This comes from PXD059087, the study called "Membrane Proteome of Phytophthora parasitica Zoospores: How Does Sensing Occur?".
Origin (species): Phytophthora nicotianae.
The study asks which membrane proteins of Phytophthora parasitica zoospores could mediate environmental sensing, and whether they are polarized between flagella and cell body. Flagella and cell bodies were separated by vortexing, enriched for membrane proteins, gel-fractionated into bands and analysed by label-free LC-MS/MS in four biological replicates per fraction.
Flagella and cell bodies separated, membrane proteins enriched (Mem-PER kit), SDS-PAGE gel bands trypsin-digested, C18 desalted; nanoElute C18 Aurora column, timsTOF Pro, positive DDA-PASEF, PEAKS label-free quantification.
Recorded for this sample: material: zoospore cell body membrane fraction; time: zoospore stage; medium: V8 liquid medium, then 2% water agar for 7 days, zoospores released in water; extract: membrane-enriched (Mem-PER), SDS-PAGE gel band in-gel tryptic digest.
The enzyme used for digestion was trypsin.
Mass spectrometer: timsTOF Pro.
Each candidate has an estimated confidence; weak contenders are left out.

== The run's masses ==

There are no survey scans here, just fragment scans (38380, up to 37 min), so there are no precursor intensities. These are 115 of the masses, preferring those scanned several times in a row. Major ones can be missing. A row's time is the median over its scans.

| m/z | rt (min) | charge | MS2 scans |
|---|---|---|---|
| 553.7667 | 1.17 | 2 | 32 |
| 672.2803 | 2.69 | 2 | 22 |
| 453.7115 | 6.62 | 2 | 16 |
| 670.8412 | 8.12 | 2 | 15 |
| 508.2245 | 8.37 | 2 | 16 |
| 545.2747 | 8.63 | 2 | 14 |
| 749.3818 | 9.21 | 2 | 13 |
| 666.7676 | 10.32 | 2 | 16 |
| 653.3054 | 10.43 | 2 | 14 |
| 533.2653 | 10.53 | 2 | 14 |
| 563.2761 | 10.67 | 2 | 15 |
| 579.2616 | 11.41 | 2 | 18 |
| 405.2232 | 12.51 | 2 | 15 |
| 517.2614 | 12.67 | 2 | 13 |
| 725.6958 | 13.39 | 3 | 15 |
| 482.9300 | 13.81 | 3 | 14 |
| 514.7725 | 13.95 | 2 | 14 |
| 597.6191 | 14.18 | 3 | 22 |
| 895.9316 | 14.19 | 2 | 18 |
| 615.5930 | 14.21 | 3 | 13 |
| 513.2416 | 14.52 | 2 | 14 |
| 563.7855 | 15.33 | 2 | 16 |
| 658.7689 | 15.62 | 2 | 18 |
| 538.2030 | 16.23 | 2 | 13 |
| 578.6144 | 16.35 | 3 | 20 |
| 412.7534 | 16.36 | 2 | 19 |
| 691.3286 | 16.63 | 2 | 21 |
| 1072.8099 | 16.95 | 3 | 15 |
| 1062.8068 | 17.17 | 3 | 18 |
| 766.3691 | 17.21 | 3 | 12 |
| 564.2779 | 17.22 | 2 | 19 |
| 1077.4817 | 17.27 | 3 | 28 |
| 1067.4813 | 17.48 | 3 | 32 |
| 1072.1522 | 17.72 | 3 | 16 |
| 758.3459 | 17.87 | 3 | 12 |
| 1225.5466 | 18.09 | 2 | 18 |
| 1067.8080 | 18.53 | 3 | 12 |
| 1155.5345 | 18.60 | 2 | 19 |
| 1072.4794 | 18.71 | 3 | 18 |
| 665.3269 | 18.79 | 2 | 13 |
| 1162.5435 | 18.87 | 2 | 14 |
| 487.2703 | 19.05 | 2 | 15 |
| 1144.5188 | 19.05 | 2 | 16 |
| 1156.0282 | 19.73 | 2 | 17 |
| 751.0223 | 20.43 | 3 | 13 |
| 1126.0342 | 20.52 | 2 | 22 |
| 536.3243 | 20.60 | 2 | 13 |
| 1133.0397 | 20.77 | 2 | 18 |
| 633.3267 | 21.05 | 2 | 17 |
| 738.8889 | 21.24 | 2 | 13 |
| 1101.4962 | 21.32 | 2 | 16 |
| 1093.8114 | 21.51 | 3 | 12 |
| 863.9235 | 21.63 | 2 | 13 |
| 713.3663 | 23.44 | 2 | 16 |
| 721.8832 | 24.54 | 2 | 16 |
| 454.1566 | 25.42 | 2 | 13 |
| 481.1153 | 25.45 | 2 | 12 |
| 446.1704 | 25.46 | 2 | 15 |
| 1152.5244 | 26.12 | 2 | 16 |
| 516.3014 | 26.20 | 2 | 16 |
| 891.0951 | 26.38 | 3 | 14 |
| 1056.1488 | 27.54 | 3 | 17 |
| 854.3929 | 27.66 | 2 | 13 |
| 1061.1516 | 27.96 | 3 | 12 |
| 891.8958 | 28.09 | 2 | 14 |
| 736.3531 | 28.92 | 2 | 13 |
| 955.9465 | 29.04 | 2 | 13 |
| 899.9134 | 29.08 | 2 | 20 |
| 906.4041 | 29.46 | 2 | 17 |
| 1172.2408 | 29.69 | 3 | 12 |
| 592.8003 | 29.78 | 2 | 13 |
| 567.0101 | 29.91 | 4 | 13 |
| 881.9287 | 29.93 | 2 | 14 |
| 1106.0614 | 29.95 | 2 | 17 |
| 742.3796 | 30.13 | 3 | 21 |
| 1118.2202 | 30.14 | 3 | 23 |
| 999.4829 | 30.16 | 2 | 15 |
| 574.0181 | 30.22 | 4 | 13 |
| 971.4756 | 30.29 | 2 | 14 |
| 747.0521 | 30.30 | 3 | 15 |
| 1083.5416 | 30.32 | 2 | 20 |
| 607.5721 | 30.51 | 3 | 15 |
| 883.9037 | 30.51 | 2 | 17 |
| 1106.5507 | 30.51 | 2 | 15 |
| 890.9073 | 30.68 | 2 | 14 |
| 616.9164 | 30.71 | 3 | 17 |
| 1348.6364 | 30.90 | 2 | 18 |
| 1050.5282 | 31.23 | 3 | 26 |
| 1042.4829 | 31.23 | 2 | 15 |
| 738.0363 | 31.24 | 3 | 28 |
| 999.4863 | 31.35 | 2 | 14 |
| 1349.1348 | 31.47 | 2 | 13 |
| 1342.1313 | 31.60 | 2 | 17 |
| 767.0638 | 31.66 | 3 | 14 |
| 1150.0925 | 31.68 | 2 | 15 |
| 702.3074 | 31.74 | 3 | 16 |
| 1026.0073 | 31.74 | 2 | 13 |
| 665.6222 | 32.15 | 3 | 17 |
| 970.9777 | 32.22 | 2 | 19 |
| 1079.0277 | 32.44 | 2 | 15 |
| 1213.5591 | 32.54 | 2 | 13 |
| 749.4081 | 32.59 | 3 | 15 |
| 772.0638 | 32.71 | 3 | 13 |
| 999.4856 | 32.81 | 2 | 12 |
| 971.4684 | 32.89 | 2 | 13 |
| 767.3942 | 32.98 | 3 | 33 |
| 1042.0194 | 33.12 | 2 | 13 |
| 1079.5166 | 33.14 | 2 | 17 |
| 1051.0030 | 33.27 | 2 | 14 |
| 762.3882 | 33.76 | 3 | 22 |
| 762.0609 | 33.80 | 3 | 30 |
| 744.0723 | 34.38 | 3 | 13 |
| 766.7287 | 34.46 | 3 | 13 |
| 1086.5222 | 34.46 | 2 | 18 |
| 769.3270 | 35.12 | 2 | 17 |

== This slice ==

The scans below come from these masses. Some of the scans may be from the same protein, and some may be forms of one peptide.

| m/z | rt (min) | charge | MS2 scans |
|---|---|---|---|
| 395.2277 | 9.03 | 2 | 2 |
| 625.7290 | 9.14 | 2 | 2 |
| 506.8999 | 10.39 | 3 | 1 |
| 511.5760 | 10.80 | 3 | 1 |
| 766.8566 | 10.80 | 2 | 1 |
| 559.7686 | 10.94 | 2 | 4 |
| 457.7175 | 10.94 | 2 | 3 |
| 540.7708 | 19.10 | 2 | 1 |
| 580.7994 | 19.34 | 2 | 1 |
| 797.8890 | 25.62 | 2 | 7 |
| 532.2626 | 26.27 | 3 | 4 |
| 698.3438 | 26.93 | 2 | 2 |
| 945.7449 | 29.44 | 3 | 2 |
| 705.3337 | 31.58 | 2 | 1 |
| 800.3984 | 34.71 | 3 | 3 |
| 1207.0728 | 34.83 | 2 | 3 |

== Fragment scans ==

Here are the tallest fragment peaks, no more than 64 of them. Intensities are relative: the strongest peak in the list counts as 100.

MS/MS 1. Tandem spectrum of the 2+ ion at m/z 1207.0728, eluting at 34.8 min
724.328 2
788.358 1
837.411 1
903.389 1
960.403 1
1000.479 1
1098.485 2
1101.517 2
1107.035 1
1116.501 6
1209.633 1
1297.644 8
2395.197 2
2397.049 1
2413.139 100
Annotation:
ion	m/z
y6	724.328
y7 +L	837.411
y8 +Y	1000.479
y9 +T	1101.517
y11 +PV	1297.644
b7	788.358
b8 +D	903.389
b9 +G	960.403
b11 +GV	1116.501
b11-H2O	1098.485
prec	2413.139
Possible peptides:
1) SIEC[Carbamidomethyl]ANLDGGVPVTYLDDYGVR - 90%

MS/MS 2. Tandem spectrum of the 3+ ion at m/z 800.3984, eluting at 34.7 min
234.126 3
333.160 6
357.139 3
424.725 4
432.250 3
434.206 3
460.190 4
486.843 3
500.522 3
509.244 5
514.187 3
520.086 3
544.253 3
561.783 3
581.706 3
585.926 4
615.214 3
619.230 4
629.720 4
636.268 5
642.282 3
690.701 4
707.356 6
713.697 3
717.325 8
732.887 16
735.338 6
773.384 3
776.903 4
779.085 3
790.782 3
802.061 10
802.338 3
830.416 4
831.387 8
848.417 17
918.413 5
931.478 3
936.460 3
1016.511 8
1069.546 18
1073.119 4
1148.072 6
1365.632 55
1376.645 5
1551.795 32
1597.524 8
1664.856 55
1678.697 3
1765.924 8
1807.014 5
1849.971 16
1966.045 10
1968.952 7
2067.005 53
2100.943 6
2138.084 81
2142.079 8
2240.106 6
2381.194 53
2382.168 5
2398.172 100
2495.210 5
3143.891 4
Annotation:
ion	m/z
y13^2	732.887
y14 +S	1551.795
y15 +L	1664.856
y20	2138.084
y20^2	1069.546
b3 +NFA	333.160
b4 +T	434.206
b6 +DS	636.268
b7 +V	735.338
b8 +L	848.417
b6-NH3	619.230
b7-H2O	717.325
b8-H2O	830.416
b8-NH3	831.387
b9-NH3	918.413
b10-H2O	1016.511
a2	234.126
Possible peptides:
1) NFATDSVLSVPFPTDGYVADKR - 90%

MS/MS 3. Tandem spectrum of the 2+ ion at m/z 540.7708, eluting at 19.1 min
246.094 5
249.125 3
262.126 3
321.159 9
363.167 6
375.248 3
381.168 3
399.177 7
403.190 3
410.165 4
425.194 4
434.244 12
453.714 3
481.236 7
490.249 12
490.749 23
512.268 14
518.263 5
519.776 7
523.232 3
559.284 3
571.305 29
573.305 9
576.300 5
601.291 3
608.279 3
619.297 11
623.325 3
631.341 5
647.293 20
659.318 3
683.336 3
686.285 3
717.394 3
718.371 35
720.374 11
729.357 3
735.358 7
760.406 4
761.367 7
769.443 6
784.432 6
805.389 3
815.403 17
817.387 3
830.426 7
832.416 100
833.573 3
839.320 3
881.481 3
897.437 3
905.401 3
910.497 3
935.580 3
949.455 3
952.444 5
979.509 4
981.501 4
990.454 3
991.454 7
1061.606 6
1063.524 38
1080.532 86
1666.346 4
Annotation:
ion	m/z
y2 +C[Propionamide]K	321.159
y3 +I	434.244
y4 +H	571.305
y5 +F	718.371
y6 +N	832.416
y7^2 +F	490.249
b2 +TF	249.125
b3 +N	363.167
b5 +FH	647.293
a5	619.297
prec	1080.532
internal-NFH	399.177
internal-HIC[Propionamide]	425.194
Possible peptides:
1) TFNFHIC[Propionamide]K - 70%
2) another sequence or form - 30%

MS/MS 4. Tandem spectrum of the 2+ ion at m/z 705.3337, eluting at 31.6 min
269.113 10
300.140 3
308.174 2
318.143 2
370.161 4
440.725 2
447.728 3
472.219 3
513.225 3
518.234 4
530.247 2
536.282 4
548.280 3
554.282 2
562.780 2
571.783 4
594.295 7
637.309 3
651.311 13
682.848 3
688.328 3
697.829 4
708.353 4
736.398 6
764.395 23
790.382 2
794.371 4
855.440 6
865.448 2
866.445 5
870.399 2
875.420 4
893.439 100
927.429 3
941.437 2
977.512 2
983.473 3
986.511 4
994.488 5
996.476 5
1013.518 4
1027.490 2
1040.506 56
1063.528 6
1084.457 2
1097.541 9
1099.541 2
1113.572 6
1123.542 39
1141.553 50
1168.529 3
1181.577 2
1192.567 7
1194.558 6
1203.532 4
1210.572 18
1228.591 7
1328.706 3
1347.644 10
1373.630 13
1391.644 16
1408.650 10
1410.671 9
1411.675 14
Annotation:
ion	m/z
y2 +SY	269.113
y3 +T	370.161
b3 +VAH	308.174
b5 +ID	536.282
b6 +D	651.311
b7 +L	764.395
b8 +E	893.439
b9 +F	1040.506
b10 +T	1141.553
b11 +S	1228.591
b8-H2O	875.420
b10-H2O	1123.542
b11-H2O	1210.572
a7	736.398
a8	865.448
Possible peptides:
1) VAHIDDLEFTSY - 99%

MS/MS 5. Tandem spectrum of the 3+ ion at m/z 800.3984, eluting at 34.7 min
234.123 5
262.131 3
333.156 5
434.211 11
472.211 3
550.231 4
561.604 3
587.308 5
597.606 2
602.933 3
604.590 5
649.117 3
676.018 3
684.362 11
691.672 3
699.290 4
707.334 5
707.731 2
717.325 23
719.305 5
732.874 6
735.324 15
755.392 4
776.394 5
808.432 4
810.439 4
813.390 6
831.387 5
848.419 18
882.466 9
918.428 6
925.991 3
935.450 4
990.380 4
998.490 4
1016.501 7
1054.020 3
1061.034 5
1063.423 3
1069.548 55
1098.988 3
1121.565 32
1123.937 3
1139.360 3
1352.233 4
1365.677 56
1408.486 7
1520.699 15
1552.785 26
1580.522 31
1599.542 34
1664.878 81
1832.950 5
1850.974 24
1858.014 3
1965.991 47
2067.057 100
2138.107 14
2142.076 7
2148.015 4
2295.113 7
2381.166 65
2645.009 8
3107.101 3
The same precursor as scan 2 and at about the same time. The peaks in common include that scan's b3, b4, b7, b8, y13^2, y15, y20 and y20^2.
Annotation:
ion	m/z
y7	808.432
y10 +PTD	1121.565
y12 +PF	1365.677
y13^2 +V	732.874
y14^2 +S	776.394
y15 +L	1664.878
y16^2 +V	882.466
y17 +S	1850.974
y17^2	925.991
y18 +D	1965.991
y19 +T	2067.057
y20 +A	2138.107
y20^2	1069.548
b3 +NFA	333.156
b4 +T	434.211
b7 +DSV	735.324
b8 +L	848.419
b9 +S	935.450
y17-H2O	1832.950
y20-NH3^2	1061.034
b7-H2O	717.325
b8-NH3	831.387
b9-NH3	918.428
b10-H2O	1016.501
a2	234.123
a7	707.334
Possible peptides:
1) NFATDSVLSVPFPTDGYVADKR - 99%

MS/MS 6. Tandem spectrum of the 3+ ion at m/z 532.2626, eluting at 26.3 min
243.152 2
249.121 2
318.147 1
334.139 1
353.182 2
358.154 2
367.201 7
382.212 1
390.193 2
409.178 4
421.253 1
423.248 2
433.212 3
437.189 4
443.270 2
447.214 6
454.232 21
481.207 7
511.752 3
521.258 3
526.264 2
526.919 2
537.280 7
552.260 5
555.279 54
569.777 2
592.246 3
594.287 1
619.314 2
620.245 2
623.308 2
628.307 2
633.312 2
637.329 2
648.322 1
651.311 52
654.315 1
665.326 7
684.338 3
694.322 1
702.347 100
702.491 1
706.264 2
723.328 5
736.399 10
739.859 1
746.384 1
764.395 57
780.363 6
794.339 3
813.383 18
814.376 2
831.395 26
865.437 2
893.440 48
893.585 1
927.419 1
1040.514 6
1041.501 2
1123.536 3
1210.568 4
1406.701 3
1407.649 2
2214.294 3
Against scan 4, this peptide measures about 185.11 Da heavier. Shared peaks include that scan's b6, b7, b8 and b9. Shifted by that mass: that scan's y2 to 454.232 (y4 here), y3 to 555.279 (y5 here).
Annotation:
ion	m/z
y3 +YGK	367.201
y4 +S	454.232
y5 +T	555.279
y6 +F	702.347
y7 +E	831.395
b4	421.253
b6 +DD	651.311
b7 +L	764.395
b8 +E	893.440
b9 +F	1040.514
y6-H2O	684.338
y7-H2O	813.383
y7-NH3	814.376
y9-H2O	1041.501
y12-NH3	1407.649
b7-H2O	746.384
b9-H2O^2	511.752
b10-H2O	1123.536
b11-H2O	1210.568
a7	736.399
prec-H2O^3	526.264
internal-HIDD	481.207
Possible peptides:
1) VAHIDDLEFTSYGK - 99%

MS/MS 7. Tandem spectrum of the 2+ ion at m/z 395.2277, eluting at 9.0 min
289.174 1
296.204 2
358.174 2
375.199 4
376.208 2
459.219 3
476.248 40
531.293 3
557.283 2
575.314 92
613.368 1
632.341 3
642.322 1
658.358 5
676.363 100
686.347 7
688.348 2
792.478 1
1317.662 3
Annotation:
ion	m/z
y3 +AER	375.199
y4 +T	476.248
y5 +V	575.314
y6 +T	676.363
y3-NH3	358.174
y4-NH3	459.219
y6-H2O	658.358
Possible peptides:
1) ITVTAER - 99%

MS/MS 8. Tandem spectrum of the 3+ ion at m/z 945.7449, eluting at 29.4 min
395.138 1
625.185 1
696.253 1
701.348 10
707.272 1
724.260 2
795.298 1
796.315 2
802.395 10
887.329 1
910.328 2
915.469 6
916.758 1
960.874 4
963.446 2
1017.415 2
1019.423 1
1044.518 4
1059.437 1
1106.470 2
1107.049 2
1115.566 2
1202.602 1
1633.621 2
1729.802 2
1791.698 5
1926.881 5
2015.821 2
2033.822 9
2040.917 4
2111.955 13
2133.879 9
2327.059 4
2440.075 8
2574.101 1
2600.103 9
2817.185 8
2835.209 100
Annotation:
ion	m/z
y6	701.348
y7 +T	802.395
y8 +L	915.469
y9 +E	1044.518
y10 +A	1115.566
y11 +S	1202.602
y17^2	963.446
y18 +D	2040.917
y19 +A	2111.955
b3 +SFC[Carbamidomethyl]	395.138
b5 +DD	625.185
b6 +V	724.260
b7 +A	795.298
b8 +D	910.328
b14	1633.621
b16 +SA	1791.698
b17^2 +E	960.874
b18 +L	2033.822
b18^2	1017.415
b23	2574.101
b18-H2O	2015.821
prec	2835.209
Possible peptides:
1) SFC[Carbamidomethyl]DDVADPVHC[Carbamidomethyl]TESAELTPDNLDK - 99%

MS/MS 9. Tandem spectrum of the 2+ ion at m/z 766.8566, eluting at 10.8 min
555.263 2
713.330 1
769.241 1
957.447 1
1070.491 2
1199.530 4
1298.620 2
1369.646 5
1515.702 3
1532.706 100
Annotation:
ion	m/z
y4	555.263
y6 +GT	713.330
y9 +NDK	1070.491
y10 +E	1199.530
y11 +V	1298.620
y12 +A	1369.646
prec	1532.706
Possible peptides:
1) YAVENDKGTC[Propionamide]SFK - 35%
2) another sequence or form - 65%

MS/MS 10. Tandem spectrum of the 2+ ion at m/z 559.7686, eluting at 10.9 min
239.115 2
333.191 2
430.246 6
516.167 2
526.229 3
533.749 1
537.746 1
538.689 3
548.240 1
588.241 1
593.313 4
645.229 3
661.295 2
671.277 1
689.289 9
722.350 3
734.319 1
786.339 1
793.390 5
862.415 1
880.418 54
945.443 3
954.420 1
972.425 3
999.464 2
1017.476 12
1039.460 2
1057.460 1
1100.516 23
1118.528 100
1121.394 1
Annotation:
ion	m/z
y2 +WK	333.191
y3 +P	430.246
y4 +Y	593.313
y5 +E	722.350
y6 +A	793.390
y7 +S	880.418
y8 +H	1017.476
b2 +TH	239.115
b5 +SAE	526.229
b6 +Y	689.289
b7 +P	786.339
b8 +W	972.425
y7-H2O	862.415
y8-H2O	999.464
b6-H2O	671.277
b8-H2O	954.420
a6	661.295
prec	1118.528
Possible peptides:
1) THSAEYPWK - 99%

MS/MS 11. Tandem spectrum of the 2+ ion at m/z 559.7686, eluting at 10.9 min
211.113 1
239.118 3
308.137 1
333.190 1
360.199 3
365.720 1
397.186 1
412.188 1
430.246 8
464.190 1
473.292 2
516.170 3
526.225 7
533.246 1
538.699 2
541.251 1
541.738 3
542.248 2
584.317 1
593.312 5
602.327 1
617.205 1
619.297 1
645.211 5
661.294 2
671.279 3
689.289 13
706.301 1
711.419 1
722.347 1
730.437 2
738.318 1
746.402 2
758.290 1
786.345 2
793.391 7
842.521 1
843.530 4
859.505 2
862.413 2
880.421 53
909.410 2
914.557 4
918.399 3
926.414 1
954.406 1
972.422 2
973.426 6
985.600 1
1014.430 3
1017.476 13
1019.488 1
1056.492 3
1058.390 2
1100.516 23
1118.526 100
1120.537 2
Same precursor as scan 10 and at about the same time. Recurring here: scan 10's b8, y2, y3, y4, y5, y6, y7 and y8.
Annotation:
ion	m/z
y2 +WK	333.190
y3 +P	430.246
y4 +Y	593.312
y5 +E	722.347
y6 +A	793.391
y7 +S	880.421
y8 +H	1017.476
b2 +TH	239.118
b4 +SA	397.186
b5 +E	526.225
b6 +Y	689.289
b7 +P	786.345
b8 +W	972.422
y7-H2O	862.413
b3-H2O	308.137
b6-H2O	671.279
b8-H2O	954.406
a6	661.294
prec	1118.526
Possible peptides:
1) THSAEYPWK - 99%

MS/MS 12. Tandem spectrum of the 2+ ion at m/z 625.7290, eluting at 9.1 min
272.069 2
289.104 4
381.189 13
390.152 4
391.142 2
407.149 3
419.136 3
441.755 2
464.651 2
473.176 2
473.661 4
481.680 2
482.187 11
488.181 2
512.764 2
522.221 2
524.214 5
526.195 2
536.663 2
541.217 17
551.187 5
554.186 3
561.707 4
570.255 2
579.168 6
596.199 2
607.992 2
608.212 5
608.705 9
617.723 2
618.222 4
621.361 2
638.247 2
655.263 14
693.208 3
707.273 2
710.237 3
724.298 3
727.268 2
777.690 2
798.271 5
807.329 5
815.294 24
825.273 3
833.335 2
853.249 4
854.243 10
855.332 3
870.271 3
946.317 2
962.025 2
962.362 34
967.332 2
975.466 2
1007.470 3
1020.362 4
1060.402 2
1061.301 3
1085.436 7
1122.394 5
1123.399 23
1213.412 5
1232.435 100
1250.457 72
Annotation:
ion	m/z
y4	381.189
y5 +C[Carbamidomethyl]	541.217
y6 +N	655.263
y7 +C[Carbamidomethyl]	815.294
y8 +F	962.362
y8^2	481.680
y9 +C[Carbamidomethyl]	1122.394
y9^2	561.707
b4	596.199
b5 +N	710.237
b6 +C[Carbamidomethyl]	870.271
b7 +P	967.332
y7-NH3	798.271
y8-NH3^2	473.176
b2-NH3	272.069
b3-NH3	419.136
b4-NH3	579.168
b5-NH3	693.208
b6-NH3	853.249
b8-H2O	1020.362
prec	1250.457
Possible peptides:
1) QC[Carbamidomethyl]FC[Carbamidomethyl]NC[Carbamidomethyl]PAGH - 99%

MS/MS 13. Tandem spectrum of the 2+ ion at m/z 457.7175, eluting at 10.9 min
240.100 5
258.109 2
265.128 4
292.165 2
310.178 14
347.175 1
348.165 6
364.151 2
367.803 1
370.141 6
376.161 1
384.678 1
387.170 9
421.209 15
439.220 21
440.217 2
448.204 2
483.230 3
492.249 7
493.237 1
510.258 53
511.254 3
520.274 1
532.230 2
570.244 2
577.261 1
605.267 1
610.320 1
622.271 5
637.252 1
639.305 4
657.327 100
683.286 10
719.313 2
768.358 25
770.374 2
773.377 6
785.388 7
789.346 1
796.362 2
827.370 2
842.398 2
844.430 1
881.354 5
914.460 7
Annotation:
ion	m/z
y2 +YK	310.178
y3 +E	439.220
y4 +A	510.258
y5 +F	657.327
y6 +Q	785.388
b2 +EQ	258.109
b5 +FAE	605.267
y2-H2O	292.165
y3-H2O	421.209
y4-H2O	492.249
y4-NH3	493.237
y6-NH3	768.358
y6-NH3^2	384.678
b2-H2O	240.100
b3-H2O	387.170
a5	577.261
internal-QFA	347.175
internal-AEY	364.151
Possible peptides:
1) EQFAEYK - 99%

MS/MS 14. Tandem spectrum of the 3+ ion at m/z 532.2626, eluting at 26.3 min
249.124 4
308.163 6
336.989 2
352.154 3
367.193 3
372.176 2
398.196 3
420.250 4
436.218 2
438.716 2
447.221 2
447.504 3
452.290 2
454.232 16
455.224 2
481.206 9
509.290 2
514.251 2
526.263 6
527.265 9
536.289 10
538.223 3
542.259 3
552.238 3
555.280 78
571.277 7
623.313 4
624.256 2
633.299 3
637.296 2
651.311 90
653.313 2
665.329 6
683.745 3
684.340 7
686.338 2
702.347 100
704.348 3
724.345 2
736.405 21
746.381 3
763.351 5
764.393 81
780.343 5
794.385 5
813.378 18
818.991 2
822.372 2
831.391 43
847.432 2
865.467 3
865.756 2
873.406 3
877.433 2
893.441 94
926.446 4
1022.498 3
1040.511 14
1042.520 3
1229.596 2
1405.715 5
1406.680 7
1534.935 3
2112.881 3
Same precursor as scan 6 and at about the same time. Recurring here: that scan's b7, b8, b9, y3, y4, y5, y6 and y7.
Annotation:
ion	m/z
y3 +YGK	367.193
y4 +S	454.232
y5 +T	555.280
y6 +F	702.347
y7 +E	831.391
b5	536.289
b6 +D	651.311
b7 +L	764.393
b8 +E	893.441
b8^2	447.221
b9 +F	1040.511
b10^2 +T	571.277
y4-H2O	436.218
y6-H2O	684.340
y7-H2O	813.378
y12-H2O	1406.680
b6-H2O	633.299
b7-H2O	746.381
b9-H2O	1022.498
a6	623.313
a7	736.405
prec-H2O^3	526.263
internal-FT	249.124
internal-TSY	352.154
internal-HIDD	481.206
Possible peptides:
1) VAHIDDLEFTSYGK - 99%

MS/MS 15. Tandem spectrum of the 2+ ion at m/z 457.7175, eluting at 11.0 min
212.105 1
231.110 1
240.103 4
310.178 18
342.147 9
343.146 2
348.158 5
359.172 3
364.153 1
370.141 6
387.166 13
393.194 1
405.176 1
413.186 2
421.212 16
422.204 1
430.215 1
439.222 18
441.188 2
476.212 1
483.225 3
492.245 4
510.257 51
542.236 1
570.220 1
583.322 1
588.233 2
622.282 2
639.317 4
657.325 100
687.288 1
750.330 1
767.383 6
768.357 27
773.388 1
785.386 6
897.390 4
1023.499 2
Same precursor as scan 13 and at about the same time. The peaks in common include scan 13's y2, y3, y4, y5 and y6.
Annotation:
ion	m/z
y2 +YK	310.178
y3 +E	439.222
y4 +A	510.257
y5 +F	657.325
y6 +Q	785.386
y6^2	393.194
b3 +EQF	405.176
b4 +A	476.212
y3-H2O	421.212
y4-H2O	492.245
y5-H2O	639.317
y6-H2O	767.383
y6-NH3	768.357
b3-H2O	387.166
b5-NH3	588.233
internal-FAE	348.158
internal-AEY	364.153
Possible peptides:
1) EQFAEYK - 99%

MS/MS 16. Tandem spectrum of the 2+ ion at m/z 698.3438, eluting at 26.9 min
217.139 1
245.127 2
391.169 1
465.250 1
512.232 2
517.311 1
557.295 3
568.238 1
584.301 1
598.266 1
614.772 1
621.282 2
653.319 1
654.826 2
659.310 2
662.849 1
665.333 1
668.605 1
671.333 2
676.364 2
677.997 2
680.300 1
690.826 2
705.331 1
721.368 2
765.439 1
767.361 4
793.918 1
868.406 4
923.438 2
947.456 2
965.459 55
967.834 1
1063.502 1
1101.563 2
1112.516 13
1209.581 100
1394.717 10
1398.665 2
Annotation:
ion	m/z
y7	767.361
y8 +T	868.406
y9 +P	965.459
y10 +F	1112.516
y11 +P	1209.581
y12^2 +V	654.826
b10	1063.502
y9-H2O	947.456
internal-PF	245.127
Possible peptides:
1) SVPFPTDGYVADK - 99%

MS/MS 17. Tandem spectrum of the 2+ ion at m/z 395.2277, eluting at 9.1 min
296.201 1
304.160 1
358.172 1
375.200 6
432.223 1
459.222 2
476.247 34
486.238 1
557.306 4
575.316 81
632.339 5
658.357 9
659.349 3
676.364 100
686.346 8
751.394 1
The same precursor as scan 7 and at about the same time. Shared peaks include that scan's y3, y4, y5 and y6.
Annotation:
ion	m/z
y2 +ER	304.160
y3 +A	375.200
y4 +T	476.247
y5 +V	575.316
y6 +T	676.364
y3-NH3	358.172
y4-NH3	459.222
y5-H2O	557.306
y6-H2O	658.357
b3-H2O	296.201
Possible peptides:
1) ITVTAER - 99%

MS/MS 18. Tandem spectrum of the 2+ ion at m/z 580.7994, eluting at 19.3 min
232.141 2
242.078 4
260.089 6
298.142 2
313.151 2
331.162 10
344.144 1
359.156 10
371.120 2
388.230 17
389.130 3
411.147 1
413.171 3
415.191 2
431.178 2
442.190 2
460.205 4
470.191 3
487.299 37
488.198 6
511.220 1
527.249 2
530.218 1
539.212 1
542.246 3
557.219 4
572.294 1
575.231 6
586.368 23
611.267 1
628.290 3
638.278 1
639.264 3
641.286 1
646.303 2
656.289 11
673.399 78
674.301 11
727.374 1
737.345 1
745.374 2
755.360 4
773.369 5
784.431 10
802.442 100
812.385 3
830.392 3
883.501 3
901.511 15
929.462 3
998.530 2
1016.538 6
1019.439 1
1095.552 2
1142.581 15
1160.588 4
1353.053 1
Annotation:
ion	m/z
y2 +GR	232.141
y4 +GV	388.230
y5 +V	487.299
y6 +V	586.368
y7 +S	673.399
y8 +E	802.442
y9 +V	901.511
y10 +D	1016.538
b3 +GSD	260.089
b4 +V	359.156
b5 +E	488.198
b6 +S	575.231
b7 +V	674.301
b8 +V	773.369
b9 +G	830.392
b10 +V	929.462
y8-H2O	784.431
y9-H2O	883.501
y10-H2O	998.530
b3-H2O	242.078
b5-H2O	470.191
b6-H2O	557.219
b7-H2O	656.289
b8-H2O	755.360
b9-H2O	812.385
a4	331.162
a5	460.205
a7	646.303
a8	745.374
prec	1160.588
internal-DVE	344.144
internal-SDVE	431.178
Possible peptides:
1) GSDVESVVGVGR - 99%

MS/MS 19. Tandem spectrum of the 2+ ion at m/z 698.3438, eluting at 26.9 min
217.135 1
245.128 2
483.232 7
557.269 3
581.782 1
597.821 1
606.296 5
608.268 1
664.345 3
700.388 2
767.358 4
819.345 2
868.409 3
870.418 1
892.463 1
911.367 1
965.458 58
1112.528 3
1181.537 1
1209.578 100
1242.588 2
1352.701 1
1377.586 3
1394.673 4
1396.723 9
The same precursor as scan 16 and at about the same time. The peaks in common include scan 16's y7, y8, y9, y10 and y11.
Annotation:
ion	m/z
y7	767.358
y8 +T	868.409
y9 +P	965.458
y9^2	483.232
y10 +F	1112.528
y11 +P	1209.578
internal-PF-CO	217.135
internal-PF	245.128
Possible peptides:
1) SVPFPTDGYVADK - 90%

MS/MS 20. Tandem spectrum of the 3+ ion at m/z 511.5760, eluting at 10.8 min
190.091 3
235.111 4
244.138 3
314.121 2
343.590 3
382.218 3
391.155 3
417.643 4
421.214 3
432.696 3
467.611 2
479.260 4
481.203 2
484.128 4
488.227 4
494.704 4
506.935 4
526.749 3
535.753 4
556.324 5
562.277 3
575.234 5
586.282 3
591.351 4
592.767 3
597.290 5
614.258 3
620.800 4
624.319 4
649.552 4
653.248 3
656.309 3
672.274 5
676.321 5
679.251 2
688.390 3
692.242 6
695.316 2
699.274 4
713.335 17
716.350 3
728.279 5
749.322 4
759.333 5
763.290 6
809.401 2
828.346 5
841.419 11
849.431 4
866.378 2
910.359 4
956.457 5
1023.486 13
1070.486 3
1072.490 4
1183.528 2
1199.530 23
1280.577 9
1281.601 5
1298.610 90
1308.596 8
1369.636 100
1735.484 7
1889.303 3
Annotation:
ion	m/z
y5	656.309
y6 +G	713.335
y7 +K	841.419
y7^2	421.214
y8 +D	956.457
y9 +N	1070.486
y9^2	535.753
y10 +E	1199.530
y11 +V	1298.610
y12 +A	1369.636
b2 +YA	235.111
y6-H2O	695.316
y9-H2O^2	526.749
y11-H2O	1280.577
y11-NH3	1281.601
y12-H2O^2	676.321
Possible peptides:
1) YAVENDKGTC[Propionamide]SFK - 70%
2) another sequence or form - 30%

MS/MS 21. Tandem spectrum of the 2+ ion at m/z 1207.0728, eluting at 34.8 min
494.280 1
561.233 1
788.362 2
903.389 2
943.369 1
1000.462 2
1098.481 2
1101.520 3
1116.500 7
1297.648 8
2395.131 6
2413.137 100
Same precursor as scan 1 and at about the same time. Recurring here: scan 1's b7, b8, b11, y8, y9 and y11.
Annotation:
ion	m/z
y4	494.280
y8	1000.462
y9 +T	1101.520
y11 +PV	1297.648
b5	561.233
b7 +NL	788.362
b8 +D	903.389
b11 +GGV	1116.500
b9-NH3	943.369
b11-H2O	1098.481
prec	2413.137
Possible peptides:
1) SIEC[Carbamidomethyl]ANLDGGVPVTYLDDYGVR - 90%

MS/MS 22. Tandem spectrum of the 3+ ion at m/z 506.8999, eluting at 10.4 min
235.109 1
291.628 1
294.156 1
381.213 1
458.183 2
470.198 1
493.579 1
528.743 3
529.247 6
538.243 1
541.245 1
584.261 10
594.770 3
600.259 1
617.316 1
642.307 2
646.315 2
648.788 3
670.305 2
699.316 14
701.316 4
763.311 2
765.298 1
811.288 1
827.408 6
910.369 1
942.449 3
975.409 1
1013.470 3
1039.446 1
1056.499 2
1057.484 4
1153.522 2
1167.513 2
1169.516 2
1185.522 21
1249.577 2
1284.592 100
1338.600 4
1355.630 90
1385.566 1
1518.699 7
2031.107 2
Annotation:
ion	m/z
y3 +SFK	381.213
y4 +C[Carbamidomethyl]	541.245
y6 +GT	699.316
y7 +K	827.408
y9^2 +ND	528.743
y10 +E	1185.522
y11 +V	1284.592
y12 +A	1355.630
b2 +YA	235.109
y9-NH3	1039.446
y10-H2O	1167.513
y10-H2O^2	584.261
y12-NH3	1338.600
prec	1518.699
Possible peptides:
1) YAVENDKGTC[Carbamidomethyl]SFK - 99%

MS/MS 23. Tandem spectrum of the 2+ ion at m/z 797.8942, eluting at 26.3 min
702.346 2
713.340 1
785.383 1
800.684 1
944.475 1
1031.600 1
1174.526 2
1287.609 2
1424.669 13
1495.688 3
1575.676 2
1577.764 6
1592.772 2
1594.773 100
Annotation:
ion	m/z
y6	702.346
y8 +LE	944.475
y10 +DD	1174.526
y11 +I	1287.609
y12 +H	1424.669
prec	1594.773
Possible peptides:
1) VAHIDDLEFTSYGK - 90%

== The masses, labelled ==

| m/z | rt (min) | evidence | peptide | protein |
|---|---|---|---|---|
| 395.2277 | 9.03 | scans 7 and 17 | ITVTAER | Uncharacterized protein (A0A0W8BWV4) |
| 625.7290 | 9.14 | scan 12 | QC[Carbamidomethyl]FC[Carbamidomethyl]NC[Carbamidomethyl]PAGH | Uncharacterized protein (A0A0W8BWV4) |
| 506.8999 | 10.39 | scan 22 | YAVENDKGTC[Carbamidomethyl]SFK | Uncharacterized protein (A0A0W8BWV4) |
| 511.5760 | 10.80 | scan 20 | YAVENDKGTC[Propionamide]SFK (uncertain) | Uncharacterized protein (A0A0W8BWV4), if the peptide is right |
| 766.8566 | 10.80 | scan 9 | YAVENDKGTC[Propionamide]SFK (only a guess) | Uncharacterized protein (A0A0W8BWV4), if the peptide is right |
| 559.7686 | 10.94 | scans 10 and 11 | THSAEYPWK | Uncharacterized protein (A0A0W8BWV4) |
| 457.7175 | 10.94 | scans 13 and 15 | EQFAEYK | Uncharacterized protein (A0A0W8BWV4) |
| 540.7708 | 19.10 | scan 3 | TFNFHIC[Propionamide]K (uncertain) | Uncharacterized protein (A0A0W8BWV4), if the peptide is right |
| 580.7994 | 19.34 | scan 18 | GSDVESVVGVGR | Uncharacterized protein (A0A0W8BWV4) |
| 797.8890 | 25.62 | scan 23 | VAHIDDLEFTSYGK | Uncharacterized protein (A0A0W8BWV4) |
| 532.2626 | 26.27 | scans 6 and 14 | VAHIDDLEFTSYGK | Uncharacterized protein (A0A0W8BWV4) |
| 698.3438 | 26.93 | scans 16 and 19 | SVPFPTDGYVADK | Uncharacterized protein (A0A0W8BWV4) |
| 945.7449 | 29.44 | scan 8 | SFC[Carbamidomethyl]DDVADPVHC[Carbamidomethyl]TESAELTPDNLDK | Uncharacterized protein (A0A0W8BWV4) |
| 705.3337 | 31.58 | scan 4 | VAHIDDLEFTSY | Uncharacterized protein (A0A0W8BWV4) |
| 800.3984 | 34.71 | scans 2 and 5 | NFATDSVLSVPFPTDGYVADKR | Uncharacterized protein (A0A0W8BWV4) |
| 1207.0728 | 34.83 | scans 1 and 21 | SIEC[Carbamidomethyl]ANLDGGVPVTYLDDYGVR | Uncharacterized protein (A0A0W8BWV4) |

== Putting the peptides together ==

- Scans 1, 2, 4, 5, 6, 7, 8, 10, 11, 12, 13, 14, 15, 16, 17, 18, 19, 21, 22 and 23: 12 peptides of Uncharacterized protein (AM587_10009987, A0A0W8BWV4). These scans cover residues 300-331, 363-397, 409-434, 465-473, 480-493 and 530-554 of its 1125 residues. Scans 3, 9 and 20 may belong here too.